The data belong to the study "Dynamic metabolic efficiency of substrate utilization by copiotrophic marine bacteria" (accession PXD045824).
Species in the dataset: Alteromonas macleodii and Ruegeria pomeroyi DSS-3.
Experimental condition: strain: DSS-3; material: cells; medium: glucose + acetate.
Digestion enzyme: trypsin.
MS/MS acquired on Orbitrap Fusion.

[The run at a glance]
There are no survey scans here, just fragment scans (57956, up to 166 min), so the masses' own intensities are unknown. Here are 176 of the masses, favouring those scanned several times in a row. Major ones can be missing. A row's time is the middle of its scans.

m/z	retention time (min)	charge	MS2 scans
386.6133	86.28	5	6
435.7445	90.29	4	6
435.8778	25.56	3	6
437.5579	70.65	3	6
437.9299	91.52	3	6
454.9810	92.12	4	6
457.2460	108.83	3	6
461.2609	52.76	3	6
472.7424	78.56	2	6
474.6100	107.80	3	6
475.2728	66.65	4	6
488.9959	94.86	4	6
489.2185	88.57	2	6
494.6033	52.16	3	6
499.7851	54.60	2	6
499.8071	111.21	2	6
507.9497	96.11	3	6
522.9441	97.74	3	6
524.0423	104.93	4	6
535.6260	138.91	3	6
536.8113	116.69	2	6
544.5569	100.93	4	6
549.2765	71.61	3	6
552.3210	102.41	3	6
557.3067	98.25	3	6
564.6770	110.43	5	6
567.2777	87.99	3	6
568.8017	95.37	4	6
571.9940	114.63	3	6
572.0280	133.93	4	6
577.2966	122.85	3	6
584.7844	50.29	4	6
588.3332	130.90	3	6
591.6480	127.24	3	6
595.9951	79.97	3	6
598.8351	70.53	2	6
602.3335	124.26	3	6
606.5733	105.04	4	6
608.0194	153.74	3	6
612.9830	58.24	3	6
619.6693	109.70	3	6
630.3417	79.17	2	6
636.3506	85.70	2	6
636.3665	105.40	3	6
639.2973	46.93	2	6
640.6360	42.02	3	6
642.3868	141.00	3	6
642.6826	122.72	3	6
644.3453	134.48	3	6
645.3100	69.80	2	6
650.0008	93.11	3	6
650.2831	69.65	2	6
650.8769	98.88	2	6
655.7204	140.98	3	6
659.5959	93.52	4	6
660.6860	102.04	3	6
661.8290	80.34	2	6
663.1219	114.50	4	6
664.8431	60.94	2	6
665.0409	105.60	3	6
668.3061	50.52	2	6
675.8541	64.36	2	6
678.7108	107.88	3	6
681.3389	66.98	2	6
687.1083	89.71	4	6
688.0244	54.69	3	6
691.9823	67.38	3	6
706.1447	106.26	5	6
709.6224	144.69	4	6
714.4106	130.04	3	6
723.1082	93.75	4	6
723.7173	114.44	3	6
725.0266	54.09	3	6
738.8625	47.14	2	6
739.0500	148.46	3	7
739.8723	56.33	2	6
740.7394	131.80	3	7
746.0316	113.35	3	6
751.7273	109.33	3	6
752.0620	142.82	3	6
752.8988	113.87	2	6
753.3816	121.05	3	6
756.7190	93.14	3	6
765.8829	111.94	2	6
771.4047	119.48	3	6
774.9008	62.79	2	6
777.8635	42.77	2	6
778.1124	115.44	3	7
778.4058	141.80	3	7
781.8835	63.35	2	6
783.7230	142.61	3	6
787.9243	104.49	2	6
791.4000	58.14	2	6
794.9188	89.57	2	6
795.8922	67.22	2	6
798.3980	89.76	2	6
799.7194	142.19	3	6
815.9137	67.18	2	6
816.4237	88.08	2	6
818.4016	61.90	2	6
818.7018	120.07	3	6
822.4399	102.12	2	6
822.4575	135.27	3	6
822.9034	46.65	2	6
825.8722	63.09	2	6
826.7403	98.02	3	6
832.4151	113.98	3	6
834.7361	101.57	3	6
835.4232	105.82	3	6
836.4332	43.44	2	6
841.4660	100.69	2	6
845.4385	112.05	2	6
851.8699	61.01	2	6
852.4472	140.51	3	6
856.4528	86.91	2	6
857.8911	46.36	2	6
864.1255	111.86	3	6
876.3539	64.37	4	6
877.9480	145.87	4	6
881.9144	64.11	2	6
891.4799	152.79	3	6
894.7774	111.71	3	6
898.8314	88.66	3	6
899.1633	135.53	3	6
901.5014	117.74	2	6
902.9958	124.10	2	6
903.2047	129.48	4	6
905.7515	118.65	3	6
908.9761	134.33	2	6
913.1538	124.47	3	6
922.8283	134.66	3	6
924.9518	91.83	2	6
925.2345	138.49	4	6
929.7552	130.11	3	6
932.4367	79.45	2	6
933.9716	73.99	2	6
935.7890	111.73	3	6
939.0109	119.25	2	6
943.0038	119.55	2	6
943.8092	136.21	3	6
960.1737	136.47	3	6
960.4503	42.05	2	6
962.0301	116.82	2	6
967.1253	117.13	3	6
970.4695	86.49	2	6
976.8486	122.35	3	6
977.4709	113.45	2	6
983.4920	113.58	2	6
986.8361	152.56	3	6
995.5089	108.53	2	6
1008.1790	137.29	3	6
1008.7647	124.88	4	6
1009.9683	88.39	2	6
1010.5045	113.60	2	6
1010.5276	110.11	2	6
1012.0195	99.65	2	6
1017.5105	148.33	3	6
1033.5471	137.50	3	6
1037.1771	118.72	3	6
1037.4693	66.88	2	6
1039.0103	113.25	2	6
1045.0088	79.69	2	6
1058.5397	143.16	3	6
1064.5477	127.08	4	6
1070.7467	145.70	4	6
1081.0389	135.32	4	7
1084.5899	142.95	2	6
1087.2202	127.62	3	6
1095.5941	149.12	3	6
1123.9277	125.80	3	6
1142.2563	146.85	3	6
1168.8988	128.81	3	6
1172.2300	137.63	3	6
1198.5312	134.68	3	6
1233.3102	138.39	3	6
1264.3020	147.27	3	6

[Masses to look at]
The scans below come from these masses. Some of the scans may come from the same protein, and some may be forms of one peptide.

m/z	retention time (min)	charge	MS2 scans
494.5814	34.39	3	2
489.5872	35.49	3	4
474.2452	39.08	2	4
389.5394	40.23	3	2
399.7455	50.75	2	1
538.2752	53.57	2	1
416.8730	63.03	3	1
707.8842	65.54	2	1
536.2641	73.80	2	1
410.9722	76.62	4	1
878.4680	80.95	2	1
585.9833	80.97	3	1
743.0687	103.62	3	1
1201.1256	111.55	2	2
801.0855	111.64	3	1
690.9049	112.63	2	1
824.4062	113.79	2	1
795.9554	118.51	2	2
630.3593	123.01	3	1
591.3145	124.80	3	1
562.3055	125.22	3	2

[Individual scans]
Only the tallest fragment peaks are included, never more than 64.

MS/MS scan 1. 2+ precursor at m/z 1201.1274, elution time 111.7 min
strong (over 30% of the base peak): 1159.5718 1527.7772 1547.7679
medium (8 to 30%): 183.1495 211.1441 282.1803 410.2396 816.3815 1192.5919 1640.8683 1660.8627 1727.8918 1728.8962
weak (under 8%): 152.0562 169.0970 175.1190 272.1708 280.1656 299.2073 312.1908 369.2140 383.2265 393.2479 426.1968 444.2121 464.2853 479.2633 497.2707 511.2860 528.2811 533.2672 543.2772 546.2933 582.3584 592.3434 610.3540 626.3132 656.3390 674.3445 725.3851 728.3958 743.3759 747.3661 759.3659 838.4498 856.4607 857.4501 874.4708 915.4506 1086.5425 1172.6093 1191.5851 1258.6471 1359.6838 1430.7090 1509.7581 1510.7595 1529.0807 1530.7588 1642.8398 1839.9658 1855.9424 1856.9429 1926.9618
Proposed peptide: YTPLAQSLPATVPFVGPETQER - 99%
Source protein: Aminotransferase, classes I and II (SPO3027, Q5LP25)
Assigned peaks:
169.0970,int PA
175.1190,y1
183.1495,int PL-28
211.1441,int PL
282.1803,int PLA
312.1908,int TPL
369.2140,int SLPA
383.2265,int TPLA
410.2396,int PLAQ
497.2707,int PLAQS
528.2811,b5-18
533.2672,y4
546.2933,b5
610.3540,int PLAQSL
656.3390,b6-18
674.3445,b6
743.3759,b7-18
759.3659,y6
816.3815,y7
856.4607,b8-18
857.4501,b8-17
874.4708,b8
915.4506,y8
1159.5718,y10
1192.5919,precursor-17^2+
1258.6471,y11
1359.6838,y12
1430.7090,y13
1509.7581,y14-18
1510.7595,y14-17
1527.7772,y14
1640.8683,y15
1727.8918,y16
1728.8962,y16 M+1
1855.9424,y17
1856.9429,y17 M+1
1926.9618,y18

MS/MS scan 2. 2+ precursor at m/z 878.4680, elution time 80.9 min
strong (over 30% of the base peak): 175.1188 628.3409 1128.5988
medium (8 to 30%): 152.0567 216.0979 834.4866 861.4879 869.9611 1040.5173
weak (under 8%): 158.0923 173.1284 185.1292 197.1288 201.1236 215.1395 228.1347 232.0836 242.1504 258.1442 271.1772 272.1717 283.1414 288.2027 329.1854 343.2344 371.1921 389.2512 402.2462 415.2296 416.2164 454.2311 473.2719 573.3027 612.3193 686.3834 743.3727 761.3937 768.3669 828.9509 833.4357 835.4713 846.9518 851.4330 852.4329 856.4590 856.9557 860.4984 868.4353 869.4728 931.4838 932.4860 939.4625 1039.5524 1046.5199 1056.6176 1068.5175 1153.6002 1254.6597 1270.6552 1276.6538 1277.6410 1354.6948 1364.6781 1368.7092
Proposed peptide: SLGINTLTGRDPENLR - 90%
Source protein: Uncharacterized protein (HW564_14655, A0A850LJS5)
Assigned peaks:
158.0923,y1-17
173.1284,a2
175.1188,y1
197.1288,int TL-18
201.1236,b2
215.1395,int TL
216.0979,int NT
228.1347,int IN
258.1442,b3
271.1772,y2-17
288.2027,y2
402.2462,y3
454.2311,int PENL
628.3409,y5
743.3727,y6
869.4728,precursor-18^2+
869.9611,precursor-17^2+
939.4625,y8-17
1040.5173,y9-17
1128.5988,b11
1153.6002,y10-17
1354.6948,b13

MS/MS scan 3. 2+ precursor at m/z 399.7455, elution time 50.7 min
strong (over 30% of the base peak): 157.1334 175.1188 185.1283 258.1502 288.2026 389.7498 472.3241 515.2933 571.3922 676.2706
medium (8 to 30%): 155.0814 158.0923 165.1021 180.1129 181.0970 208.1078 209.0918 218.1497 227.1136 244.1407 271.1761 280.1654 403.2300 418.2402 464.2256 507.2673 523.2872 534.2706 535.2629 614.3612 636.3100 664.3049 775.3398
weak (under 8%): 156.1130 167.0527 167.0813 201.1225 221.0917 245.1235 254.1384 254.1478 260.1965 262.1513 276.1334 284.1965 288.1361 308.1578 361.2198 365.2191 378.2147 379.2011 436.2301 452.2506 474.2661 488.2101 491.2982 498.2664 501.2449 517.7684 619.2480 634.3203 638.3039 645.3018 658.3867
Proposed peptide: AIVPGVSR - 99%
Source protein: Uncharacterized protein (HW564_14655, A0A850LJS5)
Assigned peaks:
157.1334,a2
158.0923,y1-17
175.1188,y1
185.1283,b2
244.1407,y2-18
245.1235,y2-17
254.1478,int VPG
258.1502,y5^2+
262.1513,y2
284.1965,b3
361.2198,y3
418.2402,y4
498.2664,y5-17
515.2933,y5
614.3612,y6
Further peaks fit a co-eluting peptide: SRYGAEMDIR, charge 3, m/z 399.86; its peaks: y2 288.2026, y3 403.2300, b4 464.2256, y4 534.2706, b5 535.2629, b6 664.3049

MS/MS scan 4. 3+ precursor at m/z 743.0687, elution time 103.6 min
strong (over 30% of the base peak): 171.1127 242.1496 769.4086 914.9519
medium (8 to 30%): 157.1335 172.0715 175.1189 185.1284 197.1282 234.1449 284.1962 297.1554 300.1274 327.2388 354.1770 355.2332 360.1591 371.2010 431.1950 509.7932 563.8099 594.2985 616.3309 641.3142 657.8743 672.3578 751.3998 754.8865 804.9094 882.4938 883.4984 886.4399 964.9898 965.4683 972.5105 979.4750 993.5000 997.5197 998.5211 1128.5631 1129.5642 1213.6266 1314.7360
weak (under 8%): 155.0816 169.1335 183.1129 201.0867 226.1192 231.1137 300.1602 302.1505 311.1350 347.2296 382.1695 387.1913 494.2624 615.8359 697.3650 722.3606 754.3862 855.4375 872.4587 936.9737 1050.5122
Proposed peptide: VAIAEDQSVPPFREVEILSK - 90%
Source protein: Uncharacterized protein (HW564_14655, A0A850LJS5)
Assigned peaks:
171.1127,b2
234.1449,y2
284.1962,b3
327.2388,a4
347.2296,y3
355.2332,b4
657.8743,y11^2+
697.3650,b13-17^2+
872.4587,y15^2+
936.9737,y16^2+
972.5105,y17^2+
993.5000,b10-17
997.5197,b18^2+
1314.7360,y11
Further peaks fit a co-eluting peptide: AVALMDLPPGLEEK, charge 2, m/z 741.90; its peaks: b3 242.1496, y6 672.3578, y7 769.4086, y8 882.4938, y10 1128.5631

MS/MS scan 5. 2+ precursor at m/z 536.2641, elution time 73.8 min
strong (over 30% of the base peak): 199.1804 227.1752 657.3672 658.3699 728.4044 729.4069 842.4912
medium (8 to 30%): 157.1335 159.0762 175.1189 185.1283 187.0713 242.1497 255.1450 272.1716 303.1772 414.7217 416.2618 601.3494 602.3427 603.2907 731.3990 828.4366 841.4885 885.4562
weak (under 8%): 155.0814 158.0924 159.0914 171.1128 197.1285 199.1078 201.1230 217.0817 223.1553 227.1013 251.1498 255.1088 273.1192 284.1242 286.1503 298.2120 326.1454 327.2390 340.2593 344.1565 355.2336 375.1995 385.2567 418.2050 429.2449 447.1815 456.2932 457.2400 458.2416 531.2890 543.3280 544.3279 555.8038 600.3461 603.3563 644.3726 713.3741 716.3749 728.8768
Proposed peptide: DAGPEWLQR - 90%
Source protein: Uncharacterized protein (HW564_14655, A0A850LJS5)
Assigned peaks:
158.0924,y1-17
159.0762,a2
159.0914,immonium W
175.1189,y1
187.0713,b2
286.1503,y2-17
303.1772,y2
414.7217,y6^2+
416.2618,y3
602.3427,y4
713.3741,y5-18
828.4366,y6
885.4562,y7
Further peaks fit a co-eluting peptide: LGALLPMNNK, charge 2, m/z 535.81; its peaks: b2 171.1128, b3 242.1497, b4 355.2336, y3 375.1995, y5 603.2907, y6 716.3749

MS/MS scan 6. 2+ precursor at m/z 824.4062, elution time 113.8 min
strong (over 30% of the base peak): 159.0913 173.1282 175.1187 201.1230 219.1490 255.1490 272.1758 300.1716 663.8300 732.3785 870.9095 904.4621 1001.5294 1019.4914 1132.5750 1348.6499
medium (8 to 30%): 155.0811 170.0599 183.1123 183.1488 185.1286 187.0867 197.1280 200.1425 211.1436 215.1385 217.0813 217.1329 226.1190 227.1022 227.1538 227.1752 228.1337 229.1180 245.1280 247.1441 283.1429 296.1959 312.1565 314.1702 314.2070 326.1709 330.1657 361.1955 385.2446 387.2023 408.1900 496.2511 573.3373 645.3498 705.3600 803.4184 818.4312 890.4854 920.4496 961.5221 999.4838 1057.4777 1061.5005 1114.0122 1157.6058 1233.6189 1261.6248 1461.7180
Proposed peptide: WLSELDTASGNLWR - 99%
Source protein: Uncharacterized protein (HW564_14655, A0A850LJS5)
Assigned peaks:
159.0913,immonium W
175.1187,y1
272.1758,a2
300.1716,b2
312.1565,int LSE-18
330.1657,int LSE
361.1955,y2
387.2023,b3
645.3498,y5
732.3785,y6
803.4184,y7
904.4621,y8
1019.4914,y9
1132.5750,y10
1261.6248,y11
1348.6499,y12
1461.7180,y13

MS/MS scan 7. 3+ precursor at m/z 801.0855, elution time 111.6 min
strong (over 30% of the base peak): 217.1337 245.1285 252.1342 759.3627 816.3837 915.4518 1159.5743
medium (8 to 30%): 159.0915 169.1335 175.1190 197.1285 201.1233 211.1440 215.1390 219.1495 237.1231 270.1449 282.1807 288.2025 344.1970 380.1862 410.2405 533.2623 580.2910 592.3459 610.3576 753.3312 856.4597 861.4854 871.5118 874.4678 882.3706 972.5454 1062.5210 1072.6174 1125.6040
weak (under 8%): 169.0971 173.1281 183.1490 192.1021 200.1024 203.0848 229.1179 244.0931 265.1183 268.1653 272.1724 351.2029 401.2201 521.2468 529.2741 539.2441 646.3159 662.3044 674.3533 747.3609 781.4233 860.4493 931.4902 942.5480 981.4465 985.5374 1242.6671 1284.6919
The same neutral mass as scan 1, at another charge and at about the same time. Recurring here: scan 1's b6, b8, y1, y4, y6, y7, y8 and y10.
Proposed peptide: YTPLAQSLPATVPFVGPETQER - 99%
Source protein: Aminotransferase, classes I and II (SPO3027, Q5LP25)
Assigned peaks:
169.0971,int PA
169.1335,int VP-28
175.1190,y1
183.1490,int PL-28
197.1285,int VP
200.1024,int AQ
211.1440,int PL
217.1337,int PF-28
237.1231,a2
245.1285,int PF
252.1342,int PAT-18
265.1183,b2
270.1449,int PAT
282.1807,int PLA
344.1970,int VPF
380.1862,y6^2+
401.2201,int PFVG
410.2405,int PLAQ
533.2623,y4
580.2910,y10^2+
610.3576,int PLAQSL
662.3044,y5
674.3533,b6
759.3627,y6
816.3837,y7
856.4597,b8-18
874.4678,b8
915.4518,y8
1062.5210,y9
1125.6040,b11-18
1159.5743,y10
1242.6671,b12
Further peaks fit a co-eluting peptide: TVSLGGEVIPYDQLALTTGSEPR, charge 3, m/z 801.75; its peaks: b2 201.1233, y2 272.1724, y6 646.3159, y7 747.3609, y8 860.4493, y9 931.4902

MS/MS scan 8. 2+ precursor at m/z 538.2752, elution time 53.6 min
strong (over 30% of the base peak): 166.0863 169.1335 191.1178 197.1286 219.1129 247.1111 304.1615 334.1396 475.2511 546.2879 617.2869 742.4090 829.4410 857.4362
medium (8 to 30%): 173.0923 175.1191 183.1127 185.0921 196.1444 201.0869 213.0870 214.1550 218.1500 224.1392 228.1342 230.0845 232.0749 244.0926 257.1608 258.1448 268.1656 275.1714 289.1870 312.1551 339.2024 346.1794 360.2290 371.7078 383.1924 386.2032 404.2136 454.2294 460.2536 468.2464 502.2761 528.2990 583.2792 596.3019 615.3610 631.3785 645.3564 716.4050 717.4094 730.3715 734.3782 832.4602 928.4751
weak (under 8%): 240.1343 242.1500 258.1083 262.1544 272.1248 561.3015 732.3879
Proposed peptide: FADPVAAEQK - 99%
Source protein: Uncharacterized protein (HW564_14655, A0A850LJS5)
Assigned peaks:
169.1335,int PV-28
173.0923,int AE-28
185.0921,int DP-28
191.1178,a2
197.1286,int PV
201.0869,int AE
213.0870,int DP
219.1129,b2
242.1500,int VAA
257.1608,y2-18
258.1083,int EQ
258.1448,y2-17
268.1656,int PVA
272.1248,int AAE
275.1714,y2
312.1551,int DPV
334.1396,b3
339.2024,int PVAA
371.7078,y7^2+
383.1924,int ADPV
386.2032,y3-18
404.2136,y3
468.2464,int PVAAE
475.2511,y4
546.2879,y5
596.3019,int PVAAEQ
645.3564,y6
742.4090,y7
857.4362,y8
928.4751,y9
Further peaks fit a co-eluting peptide: GADLTIAAQGR, charge 2, m/z 536.79; its peaks: y1 175.1191, b3 244.0926, y5 502.2761, y6 615.3610, y7 716.4050

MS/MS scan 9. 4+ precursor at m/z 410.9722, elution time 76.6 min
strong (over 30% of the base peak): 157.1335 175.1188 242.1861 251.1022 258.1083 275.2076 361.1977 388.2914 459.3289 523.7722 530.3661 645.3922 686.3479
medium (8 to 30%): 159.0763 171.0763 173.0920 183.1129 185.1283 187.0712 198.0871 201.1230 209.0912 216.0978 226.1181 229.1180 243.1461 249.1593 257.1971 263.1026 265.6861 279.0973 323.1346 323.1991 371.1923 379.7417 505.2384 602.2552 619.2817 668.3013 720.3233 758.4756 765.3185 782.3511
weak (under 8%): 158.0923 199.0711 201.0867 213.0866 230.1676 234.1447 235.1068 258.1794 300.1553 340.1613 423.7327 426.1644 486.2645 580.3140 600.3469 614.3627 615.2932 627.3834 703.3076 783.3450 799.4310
Proposed peptide: TNNKFDYLDAALKK - 99%
Source protein: Uncharacterized protein (HW564_14655, A0A850LJS5)
Assigned peaks:
198.0871,b2-18
199.0711,b2-17
216.0978,b2
230.1676,y4^2+
257.1971,y2-18
258.1083,int DAA
258.1794,y2-17
265.6861,y5^2+
275.2076,y2
300.1553,int LDA
323.1991,y6^2+
371.1923,int LDAA
379.7417,y7^2+
388.2914,y3
426.1644,int FDY
459.3289,y4
505.2384,int NKFD
530.3661,y5
627.3834,y6-18
645.3922,y6
703.3076,b6-17
720.3233,b6
758.4756,y7

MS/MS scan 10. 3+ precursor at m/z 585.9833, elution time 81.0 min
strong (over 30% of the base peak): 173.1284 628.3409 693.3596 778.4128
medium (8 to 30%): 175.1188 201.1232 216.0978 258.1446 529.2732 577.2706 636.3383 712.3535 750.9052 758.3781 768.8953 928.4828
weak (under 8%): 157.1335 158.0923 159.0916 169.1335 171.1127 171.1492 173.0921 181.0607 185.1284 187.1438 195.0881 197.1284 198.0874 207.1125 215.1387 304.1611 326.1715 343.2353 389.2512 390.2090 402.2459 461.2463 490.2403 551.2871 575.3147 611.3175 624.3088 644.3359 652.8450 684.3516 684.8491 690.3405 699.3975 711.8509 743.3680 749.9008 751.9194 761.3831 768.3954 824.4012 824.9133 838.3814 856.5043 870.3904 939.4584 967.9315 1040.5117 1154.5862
The same neutral mass as scan 2, at another charge and at about the same time. Recurring here: scan 2's b2, b3, y1, y3, y5 and y6.
Proposed peptide: SLGINTLTGRDPENLR - 99%
Source protein: Uncharacterized protein (HW564_14655, A0A850LJS5)
Assigned peaks:
158.0923,y1-17
171.1127,int LG
173.1284,a2
175.1188,y1
187.1438,int TL-28
197.1284,int TL-18
198.0874,int NT-18
201.1232,b2
215.1387,int TL
216.0978,int NT
258.1446,b3
402.2459,y3
529.2732,y9^2+
611.3175,y5-17
628.3409,y5
636.3383,y11^2+
684.3516,y12-18^2+
684.8491,y12-17^2+
693.3596,y12^2+
699.3975,b7
743.3680,y6
749.9008,y13^2+
778.4128,y14^2+
939.4584,y8-17
1040.5117,y9-17

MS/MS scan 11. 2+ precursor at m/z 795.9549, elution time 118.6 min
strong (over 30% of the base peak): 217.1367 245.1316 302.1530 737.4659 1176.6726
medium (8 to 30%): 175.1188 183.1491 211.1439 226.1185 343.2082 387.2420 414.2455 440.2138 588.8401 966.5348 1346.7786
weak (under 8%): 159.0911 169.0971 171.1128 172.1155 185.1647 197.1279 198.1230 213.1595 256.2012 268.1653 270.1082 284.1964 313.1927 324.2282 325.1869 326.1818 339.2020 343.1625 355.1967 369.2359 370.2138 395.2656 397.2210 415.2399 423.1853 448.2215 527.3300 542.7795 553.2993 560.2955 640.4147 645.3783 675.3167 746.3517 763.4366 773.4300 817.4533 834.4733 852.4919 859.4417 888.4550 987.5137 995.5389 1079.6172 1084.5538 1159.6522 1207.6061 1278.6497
Proposed peptide: MLGLPLNDPILAPAR - 99%
Source protein: Uncharacterized protein (HW564_14655, A0A850LJS5)
Assigned peaks:
169.0971,int AP
171.1128,int LG
175.1188,y1
183.1491,int LP-28
211.1439,int LP
217.1367,a2
245.1316,b2
268.1653,int GLP
284.1964,int LGL
302.1530,b3
324.2282,int LPL
325.1869,int PLN
326.1818,y3-17
343.1625,int LND
343.2082,y3
369.2359,y7^2+
387.2420,a4
395.2656,int PILA
414.2455,y4
415.2399,b4
440.2138,int PLND
527.3300,y5
588.8401,y11^2+
640.4147,y6
645.3783,y12^2+
737.4659,y7
852.4919,y8
966.5348,y9
1079.6172,y10
1159.6522,b11-18
1176.6726,y11
1346.7786,y13
Further peaks fit a co-eluting peptide: FGDGVITPEPDGIPQLADWQAR, charge 3, m/z 794.73; its peaks: y4 560.2955, y5 675.3167, y7 859.4417, y9 1084.5538

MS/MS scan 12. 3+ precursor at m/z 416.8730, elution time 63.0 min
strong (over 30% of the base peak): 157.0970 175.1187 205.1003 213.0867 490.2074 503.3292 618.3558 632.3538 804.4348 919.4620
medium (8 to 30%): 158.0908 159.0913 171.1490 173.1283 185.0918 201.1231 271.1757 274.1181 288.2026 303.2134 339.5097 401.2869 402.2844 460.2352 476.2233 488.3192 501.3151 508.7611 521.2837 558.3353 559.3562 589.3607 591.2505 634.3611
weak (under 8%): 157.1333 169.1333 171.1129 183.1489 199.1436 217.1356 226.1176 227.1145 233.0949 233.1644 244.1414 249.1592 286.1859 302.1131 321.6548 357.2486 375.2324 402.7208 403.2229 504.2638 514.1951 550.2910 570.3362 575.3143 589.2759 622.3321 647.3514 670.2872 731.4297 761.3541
Proposed peptide: TMPDWDTVKR - 99%
Source protein: Uncharacterized protein (HW564_14655, A0A850LJS5)
Assigned peaks:
158.0908,y1-17
159.0913,immonium W
175.1187,y1
205.1003,a2
233.0949,b2
286.1859,y2-17
303.2134,y2
339.5097,y8^3+
402.2844,y3
402.7208,y6^2+
403.2229,y6^2+ M+1
460.2352,y7^2+
503.3292,y4
508.7611,y8^2+
514.1951,int PDWD
618.3558,y5
804.4348,y6
919.4620,y7

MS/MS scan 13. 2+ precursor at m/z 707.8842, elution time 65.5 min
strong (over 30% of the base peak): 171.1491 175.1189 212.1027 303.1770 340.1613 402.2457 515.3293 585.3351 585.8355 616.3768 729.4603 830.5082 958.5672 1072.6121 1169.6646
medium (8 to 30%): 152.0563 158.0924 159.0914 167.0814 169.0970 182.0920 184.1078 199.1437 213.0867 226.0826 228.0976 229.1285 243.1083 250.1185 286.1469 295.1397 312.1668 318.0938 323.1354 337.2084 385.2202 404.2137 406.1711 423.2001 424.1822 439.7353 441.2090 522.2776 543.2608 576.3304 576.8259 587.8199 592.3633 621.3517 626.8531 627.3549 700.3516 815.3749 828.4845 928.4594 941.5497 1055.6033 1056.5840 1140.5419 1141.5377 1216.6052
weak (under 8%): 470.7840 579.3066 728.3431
Proposed peptide: GSTPNQTLTLVQR - 99%
Source protein: Uncharacterized protein (HW564_14655, A0A850LJS5)
Assigned peaks:
158.0924,y1-17
175.1189,y1
184.1078,int PN-28
212.1027,int PN
228.0976,b3-18
243.1083,int NQ
303.1770,y2
340.1613,int PNQ
385.2202,y3-17
402.2457,y3
441.2090,int TPNQ
470.7840,y8-18^2+
515.3293,y4
576.3304,y10-18^2+
576.8259,y10-17^2+
585.3351,y10^2+
585.8355,y10^2+ M+1
616.3768,y5
626.8531,y11-18^2+
729.4603,y6
830.5082,y7
958.5672,y8
1072.6121,y9
1169.6646,y10
Further peaks fit a co-eluting peptide: RLDHVWATPDISNAGHSSR, charge 3, m/z 707.02; its peaks: b4 522.2776, y5 543.2608, y7 728.3431, y8 815.3749, y9 928.4594, y11 1140.5419

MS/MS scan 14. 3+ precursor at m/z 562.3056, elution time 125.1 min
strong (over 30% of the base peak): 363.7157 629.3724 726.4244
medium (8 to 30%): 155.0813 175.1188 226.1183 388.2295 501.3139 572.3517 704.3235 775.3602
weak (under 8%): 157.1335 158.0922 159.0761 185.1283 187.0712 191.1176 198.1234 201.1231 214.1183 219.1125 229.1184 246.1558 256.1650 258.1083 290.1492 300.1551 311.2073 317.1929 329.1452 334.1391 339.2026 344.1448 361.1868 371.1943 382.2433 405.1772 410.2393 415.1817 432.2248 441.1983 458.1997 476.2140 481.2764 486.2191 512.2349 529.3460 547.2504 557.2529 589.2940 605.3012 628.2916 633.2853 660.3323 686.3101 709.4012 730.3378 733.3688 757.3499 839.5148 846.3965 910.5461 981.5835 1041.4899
Proposed peptide: ADLDAFAAALPGALAAAR - 99%
Source protein: Aminotransferase, classes I and II (SPO3027, Q5LP25)
Assigned peaks:
155.0813,int PG
157.1335,int AL-28
158.0922,y1-17
159.0761,a2
175.1188,y1
185.1283,int AL
187.0712,b2
191.1176,int AF-28
201.1231,int DL-28
214.1183,int AAA
219.1125,int AF
226.1183,int PGA
229.1184,int DL
246.1558,y2
256.1650,int AAL
290.1492,int AFA
300.1551,b3
317.1929,y3
334.1391,int DAF
339.2026,int ALPG
344.1448,int DLD
361.1868,int AFAA
363.7157,y8^2+
388.2295,y4
405.1772,int DAFA
410.2393,int PGALA
415.1817,b4
481.2764,int PGALAA
486.2191,b5
501.3139,y5
572.3517,y6
629.3724,y7
633.2853,b6
686.3101,b7-18
704.3235,b7
709.4012,y8-17
726.4244,y8
757.3499,b8-18
775.3602,b8
839.5148,y9
846.3965,b9
910.5461,y10
981.5835,y11

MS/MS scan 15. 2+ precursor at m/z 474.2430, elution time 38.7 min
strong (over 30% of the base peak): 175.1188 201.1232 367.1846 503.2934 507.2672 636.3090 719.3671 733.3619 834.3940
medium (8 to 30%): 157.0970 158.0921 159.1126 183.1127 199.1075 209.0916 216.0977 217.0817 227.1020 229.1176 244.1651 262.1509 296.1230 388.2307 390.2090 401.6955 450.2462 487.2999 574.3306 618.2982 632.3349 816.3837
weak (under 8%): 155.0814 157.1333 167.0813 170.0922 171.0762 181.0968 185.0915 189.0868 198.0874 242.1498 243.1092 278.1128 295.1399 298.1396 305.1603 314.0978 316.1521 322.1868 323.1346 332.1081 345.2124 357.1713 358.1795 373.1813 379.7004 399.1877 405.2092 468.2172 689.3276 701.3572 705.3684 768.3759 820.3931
Proposed peptide: LDSELQSR - 99%
Source protein: Uncharacterized protein (HW564_14655, A0A850LJS5)
Assigned peaks:
158.0921,y1-17
175.1188,y1
201.1232,a2
229.1176,b2
262.1509,y2
298.1396,b3-18
314.0978,int DSE-18
316.1521,b3
332.1081,int DSE
373.1813,y3-17
390.2090,y3
503.2934,y4
632.3349,y5
701.3572,y6-18
719.3671,y6
816.3837,y7-18
834.3940,y7
Further peaks fit a co-eluting peptide: AGSPEGGAFR, charge 2, m/z 474.73; its peaks: b3 216.0977, y2 322.1868, y4 450.2462, y5 507.2672, y6 636.3090, y7 733.3619, y8 820.3931

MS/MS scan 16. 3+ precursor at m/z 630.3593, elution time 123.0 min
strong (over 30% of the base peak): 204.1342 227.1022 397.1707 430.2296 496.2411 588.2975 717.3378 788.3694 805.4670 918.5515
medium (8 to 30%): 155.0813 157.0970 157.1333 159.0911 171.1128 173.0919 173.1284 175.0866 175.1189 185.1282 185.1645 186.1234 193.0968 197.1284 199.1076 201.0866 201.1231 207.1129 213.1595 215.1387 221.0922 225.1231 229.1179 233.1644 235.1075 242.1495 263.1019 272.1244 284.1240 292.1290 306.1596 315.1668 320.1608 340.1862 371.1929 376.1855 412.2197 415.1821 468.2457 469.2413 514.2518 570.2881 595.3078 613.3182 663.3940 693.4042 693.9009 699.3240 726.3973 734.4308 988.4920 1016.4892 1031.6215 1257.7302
Proposed peptide: VGYALGAPELIAAFNKVR - 99%
Source protein: Aminotransferase, classes I and II (SPO3027, Q5LP25)
Assigned peaks:
157.0970,b2
175.1189,y1
320.1608,b3
663.3940,y5
693.4042,y13^2+
693.9009,y13^2+ M+1
734.4308,y6
805.4670,y7
918.5515,y8
1257.7302,y11
Further peaks fit a co-eluting peptide: ELGDVVLFDIAEGTPEGK, charge 3, m/z 630.32; its peaks: y2 204.1342, b4 415.1821, y4 430.2296, b5 514.2518, y6 588.2975, b6 613.3182, y7 717.3378, b9 988.4920, y10 1016.4892

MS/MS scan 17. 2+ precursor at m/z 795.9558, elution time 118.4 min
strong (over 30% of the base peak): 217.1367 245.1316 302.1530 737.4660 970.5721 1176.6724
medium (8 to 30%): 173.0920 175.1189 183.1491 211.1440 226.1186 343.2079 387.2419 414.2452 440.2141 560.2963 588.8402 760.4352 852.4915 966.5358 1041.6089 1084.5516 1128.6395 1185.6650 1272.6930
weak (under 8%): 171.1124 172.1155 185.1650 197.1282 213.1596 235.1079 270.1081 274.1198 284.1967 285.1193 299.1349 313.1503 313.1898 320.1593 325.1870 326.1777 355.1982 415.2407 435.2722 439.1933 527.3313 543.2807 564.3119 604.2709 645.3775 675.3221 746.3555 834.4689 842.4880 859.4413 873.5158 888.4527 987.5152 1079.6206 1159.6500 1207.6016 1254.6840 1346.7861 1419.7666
Same precursor as scan 11 and at about the same time. The peaks in common include that scan's y7, y8, y9, y10, y11, y11^2+, y12^2+ and y13.
Proposed peptide: MLGLPLNDPILAPAR - 99%
Source protein: Uncharacterized protein (HW564_14655, A0A850LJS5)
Assigned peaks:
171.1124,int LG
175.1189,y1
183.1491,int LP-28
211.1440,int LP
217.1367,a2
245.1316,b2
284.1967,int LGL
302.1530,b3
325.1870,int PLN
343.2079,y3
387.2419,a4
414.2452,y4
415.2407,b4
440.2141,int PLND
527.3313,y5
588.8402,y11^2+
645.3775,y12^2+
737.4660,y7
852.4915,y8
966.5358,y9
1079.6206,y10
1159.6500,b11-18
1176.6724,y11
1346.7861,y13
Further peaks fit a co-eluting peptide: TAFSGSAPLPVELFR, charge 2, m/z 796.43; its peaks: b2 173.0920, b3 320.1593, y3 435.2722, y4 564.3119, y6 760.4352, y7 873.5158, y8 970.5721, y9 1041.6089, y10 1128.6395, y11 1185.6650, y12 1272.6930, y13 1419.7666

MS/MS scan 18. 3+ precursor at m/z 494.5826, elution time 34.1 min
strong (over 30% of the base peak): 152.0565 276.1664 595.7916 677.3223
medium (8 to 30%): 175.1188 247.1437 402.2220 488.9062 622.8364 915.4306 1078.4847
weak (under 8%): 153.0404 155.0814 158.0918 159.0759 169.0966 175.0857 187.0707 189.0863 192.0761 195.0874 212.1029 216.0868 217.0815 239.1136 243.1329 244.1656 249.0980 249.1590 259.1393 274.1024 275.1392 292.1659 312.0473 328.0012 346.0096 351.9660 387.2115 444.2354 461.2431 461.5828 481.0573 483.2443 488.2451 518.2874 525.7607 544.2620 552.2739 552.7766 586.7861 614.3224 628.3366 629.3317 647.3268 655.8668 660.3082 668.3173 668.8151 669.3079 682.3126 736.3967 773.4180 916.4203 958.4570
Proposed peptide: KYSQGDRELETR - 99%
Source protein: Uncharacterized protein (HW564_14655, A0A850LJS5)
Assigned peaks:
158.0918,y1-17
175.1188,y1
243.1329,int EL
259.1393,y2-17
275.1392,b2-17
276.1664,y2
292.1659,b2
402.2220,y6^2+
488.2451,y8^2+
488.9062,precursor-17^3+
518.2874,y4
552.2739,y9^2+
586.7861,y10-18^2+
595.7916,y10^2+
668.3173,y11-18^2+
668.8151,y11-17^2+
677.3223,y11^2+
958.4570,y8-17

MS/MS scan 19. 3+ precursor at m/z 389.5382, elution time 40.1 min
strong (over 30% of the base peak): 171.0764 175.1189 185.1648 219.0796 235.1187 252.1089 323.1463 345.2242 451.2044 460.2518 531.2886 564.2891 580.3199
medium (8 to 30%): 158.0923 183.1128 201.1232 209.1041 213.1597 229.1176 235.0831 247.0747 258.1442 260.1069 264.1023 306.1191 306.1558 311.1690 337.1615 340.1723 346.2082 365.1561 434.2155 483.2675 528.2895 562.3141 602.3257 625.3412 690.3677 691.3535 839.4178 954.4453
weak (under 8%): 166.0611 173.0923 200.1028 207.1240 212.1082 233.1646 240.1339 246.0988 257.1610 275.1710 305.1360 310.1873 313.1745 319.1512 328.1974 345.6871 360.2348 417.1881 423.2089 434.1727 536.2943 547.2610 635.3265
Proposed peptide: VLDMQPHAQK - 98%
Source protein: Uncharacterized protein (HW564_14655, A0A850LJS5)
Assigned peaks:
185.1648,a2
213.1597,b2
257.1610,y2-18
258.1442,y2-17
275.1710,y2
306.1558,int PHA
328.1974,y3-18
337.1615,int HAQ
346.2082,y3
434.2155,int QPHA
483.2675,y4
580.3199,y5
691.3535,y6-17
839.4178,y7
954.4453,y8
Further peaks fit a co-eluting peptide: NHAQLAADGIR, charge 3, m/z 389.21; its peaks: y1 175.1189, b2 252.1089, b3 323.1463, y3 345.2242, b4 451.2044, y4 460.2518, y5 531.2886, b5 564.2891, y6 602.3257, b6 635.3265

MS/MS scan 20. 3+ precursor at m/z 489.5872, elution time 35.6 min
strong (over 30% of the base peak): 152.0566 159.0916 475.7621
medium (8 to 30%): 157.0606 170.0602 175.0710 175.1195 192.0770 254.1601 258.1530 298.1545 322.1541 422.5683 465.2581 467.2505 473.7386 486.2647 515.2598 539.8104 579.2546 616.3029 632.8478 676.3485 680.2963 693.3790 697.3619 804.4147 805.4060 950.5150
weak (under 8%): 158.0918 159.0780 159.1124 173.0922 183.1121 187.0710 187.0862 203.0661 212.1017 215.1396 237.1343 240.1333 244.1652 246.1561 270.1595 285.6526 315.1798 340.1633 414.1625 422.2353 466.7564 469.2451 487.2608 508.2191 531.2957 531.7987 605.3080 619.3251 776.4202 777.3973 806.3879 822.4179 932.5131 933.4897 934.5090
Proposed peptide: SDWKPRPNPGGQK - 90%
Source protein: Uncharacterized protein (HW564_14655, A0A850LJS5)
Assigned peaks:
159.0916,immonium W
175.0710,a2
203.0661,b2
212.1017,int PGG
340.1633,int PGGQ
422.2353,y11^3+
465.2581,int PRPN
467.2505,y9-17^2+
469.2451,y5-17
475.7621,y9^2+
486.2647,y5
531.2957,y10-17^2+
531.7987,y10-17^2+ M+1
539.8104,y10^2+
632.8478,y11^2+
697.3619,y7
933.4897,y9-17
950.5150,y9

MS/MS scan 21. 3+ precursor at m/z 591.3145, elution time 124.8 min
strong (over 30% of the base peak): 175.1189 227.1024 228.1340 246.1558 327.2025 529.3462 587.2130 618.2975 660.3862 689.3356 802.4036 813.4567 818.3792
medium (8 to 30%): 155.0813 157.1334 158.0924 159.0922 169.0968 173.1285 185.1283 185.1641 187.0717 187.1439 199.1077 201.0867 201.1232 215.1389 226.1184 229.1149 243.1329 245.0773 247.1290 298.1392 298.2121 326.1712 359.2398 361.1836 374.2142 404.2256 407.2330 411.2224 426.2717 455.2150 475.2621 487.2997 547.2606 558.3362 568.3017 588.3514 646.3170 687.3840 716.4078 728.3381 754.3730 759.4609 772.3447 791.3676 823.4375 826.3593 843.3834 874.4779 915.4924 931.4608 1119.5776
Against scan 14, this peptide measures about 87.03 Da heavier. Shared peaks include that scan's b2. Moved by the same mass: that scan's y3 to 404.2256 (y4 here), y4 to 475.2621 (y5 here), y5 to 588.3514 (y6 here), y7 to 716.4078 (y8 here), y8 to 813.4567 (y9 here).
Proposed peptide: ADLDAFAAALPGALAAARS - 90% or INVVPEMNDVMGLAIR with an M+1 precursor - 5%
The evidence is split between these peptides.
Source protein: Aminotransferase, classes I and II (SPO3027, Q5LP25)
Assigned peaks (top candidate):
158.0924,y3-18^2+
187.0717,b2
404.2256,y4
407.2330,y9^2+
475.2621,y5
588.3514,y6
716.4078,y8
813.4567,y9
Further peaks fit a co-eluting peptide: SNQELEAAIEAAWDAR, charge 3, m/z 591.95; its peaks: y1 175.1189, y2 246.1558, y3 361.1836, y4 547.2606, y5 618.2975, y6 689.3356, b7 772.3447, y7 818.3792, b8 843.3834, y8 931.4608

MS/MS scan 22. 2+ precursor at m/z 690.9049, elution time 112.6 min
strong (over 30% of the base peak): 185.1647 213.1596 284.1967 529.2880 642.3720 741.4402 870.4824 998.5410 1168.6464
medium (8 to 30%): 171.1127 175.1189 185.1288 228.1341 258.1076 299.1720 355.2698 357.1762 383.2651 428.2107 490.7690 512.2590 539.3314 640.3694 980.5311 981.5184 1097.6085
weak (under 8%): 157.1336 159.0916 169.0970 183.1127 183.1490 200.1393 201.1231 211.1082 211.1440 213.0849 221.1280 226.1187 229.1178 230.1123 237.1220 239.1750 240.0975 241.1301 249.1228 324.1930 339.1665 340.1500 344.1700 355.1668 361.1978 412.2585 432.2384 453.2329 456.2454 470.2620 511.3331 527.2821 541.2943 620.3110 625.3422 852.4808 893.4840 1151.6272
Proposed peptide: VLAVQEVLPAWR - 99%
Source protein: Uncharacterized protein (HW564_14655, A0A850LJS5)
Assigned peaks:
157.1336,int LA-28
159.0916,immonium W
169.0970,int PA
171.1127,int AV
175.1189,y1
183.1490,int LP-28
185.1288,int LA
185.1647,a2
200.1393,int VQ-28
201.1231,int EV-28
211.1082,int EV-18
211.1440,int LP
213.1596,b2
228.1341,int VQ
229.1178,int EV
230.1123,int QE-28
240.0975,int QE-18
258.1076,int QE
284.1967,b3
299.1720,int AVQ
339.1665,int VQE-18
344.1700,y2-17
355.2698,a4
357.1762,int VQE
361.1978,y2
383.2651,b4
412.2585,int LAVQ
428.2107,int AVQE
432.2384,y3
456.2454,int VQEV
470.2620,int QEVL
490.7690,y8-18^2+
512.2590,y4-17
529.2880,y4
625.3422,y5-17
640.3694,b6
642.3720,y5
741.4402,y6
870.4824,y7
980.5311,y8-18
981.5184,y8-17
998.5410,y8
1097.6085,y9
1151.6272,y10-17
1168.6464,y10

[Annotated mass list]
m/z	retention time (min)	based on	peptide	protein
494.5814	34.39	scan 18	KYSQGDRELETR	Uncharacterized protein (A0A850LJS5)
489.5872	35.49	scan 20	SDWKPRPNPGGQK	Uncharacterized protein (A0A850LJS5)
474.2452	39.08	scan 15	LDSELQSR	Uncharacterized protein (A0A850LJS5)
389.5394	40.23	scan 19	VLDMQPHAQK	Uncharacterized protein (A0A850LJS5)
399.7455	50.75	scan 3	AIVPGVSR	Uncharacterized protein (A0A850LJS5)
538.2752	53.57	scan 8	FADPVAAEQK	Uncharacterized protein (A0A850LJS5)
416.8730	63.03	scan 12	TMPDWDTVKR	Uncharacterized protein (A0A850LJS5)
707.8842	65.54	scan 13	GSTPNQTLTLVQR	Uncharacterized protein (A0A850LJS5)
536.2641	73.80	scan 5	DAGPEWLQR	Uncharacterized protein (A0A850LJS5)
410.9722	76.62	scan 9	TNNKFDYLDAALKK	Uncharacterized protein (A0A850LJS5)
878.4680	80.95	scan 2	SLGINTLTGRDPENLR	Uncharacterized protein (A0A850LJS5)
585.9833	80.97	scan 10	SLGINTLTGRDPENLR	Uncharacterized protein (A0A850LJS5)
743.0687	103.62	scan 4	VAIAEDQSVPPFREVEILSK	Uncharacterized protein (A0A850LJS5)
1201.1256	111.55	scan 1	YTPLAQSLPATVPFVGPETQER	Aminotransferase, classes I and II (Q5LP25)
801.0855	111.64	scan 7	YTPLAQSLPATVPFVGPETQER	Aminotransferase, classes I and II (Q5LP25)
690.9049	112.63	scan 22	VLAVQEVLPAWR	Uncharacterized protein (A0A850LJS5)
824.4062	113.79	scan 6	WLSELDTASGNLWR	Uncharacterized protein (A0A850LJS5)
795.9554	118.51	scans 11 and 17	MLGLPLNDPILAPAR	Uncharacterized protein (A0A850LJS5)
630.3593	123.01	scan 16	VGYALGAPELIAAFNKVR	Aminotransferase, classes I and II (Q5LP25)
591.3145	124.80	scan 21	ADLDAFAAALPGALAAARS	Aminotransferase, classes I and II (Q5LP25)
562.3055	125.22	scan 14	ADLDAFAAALPGALAAAR	Aminotransferase, classes I and II (Q5LP25)

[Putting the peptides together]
- Scans 1, 7, 14, 16 and 21: 4 peptides of Aminotransferase, classes I and II (SPO3027, Q5LP25). These scans cover residues 18-39, 244-261 and 362-380 of its 380 residues.
- Scans 2, 3, 4, 5, 6, 8, 9, 10, 11, 12, 13, 15, 17, 18, 19, 20 and 22: 15 peptides of Uncharacterized protein (HW564_14655, A0A850LJS5). These scans cover residues 5-24, 278-290, 356-365, 467-474, 630-637, 790-814, 998-1007, 1108-1122, 1168-1180, 1251-1260, 1270-1283, 1308-1319, 1323-1331 and 1402-1417 of its 1475 residues.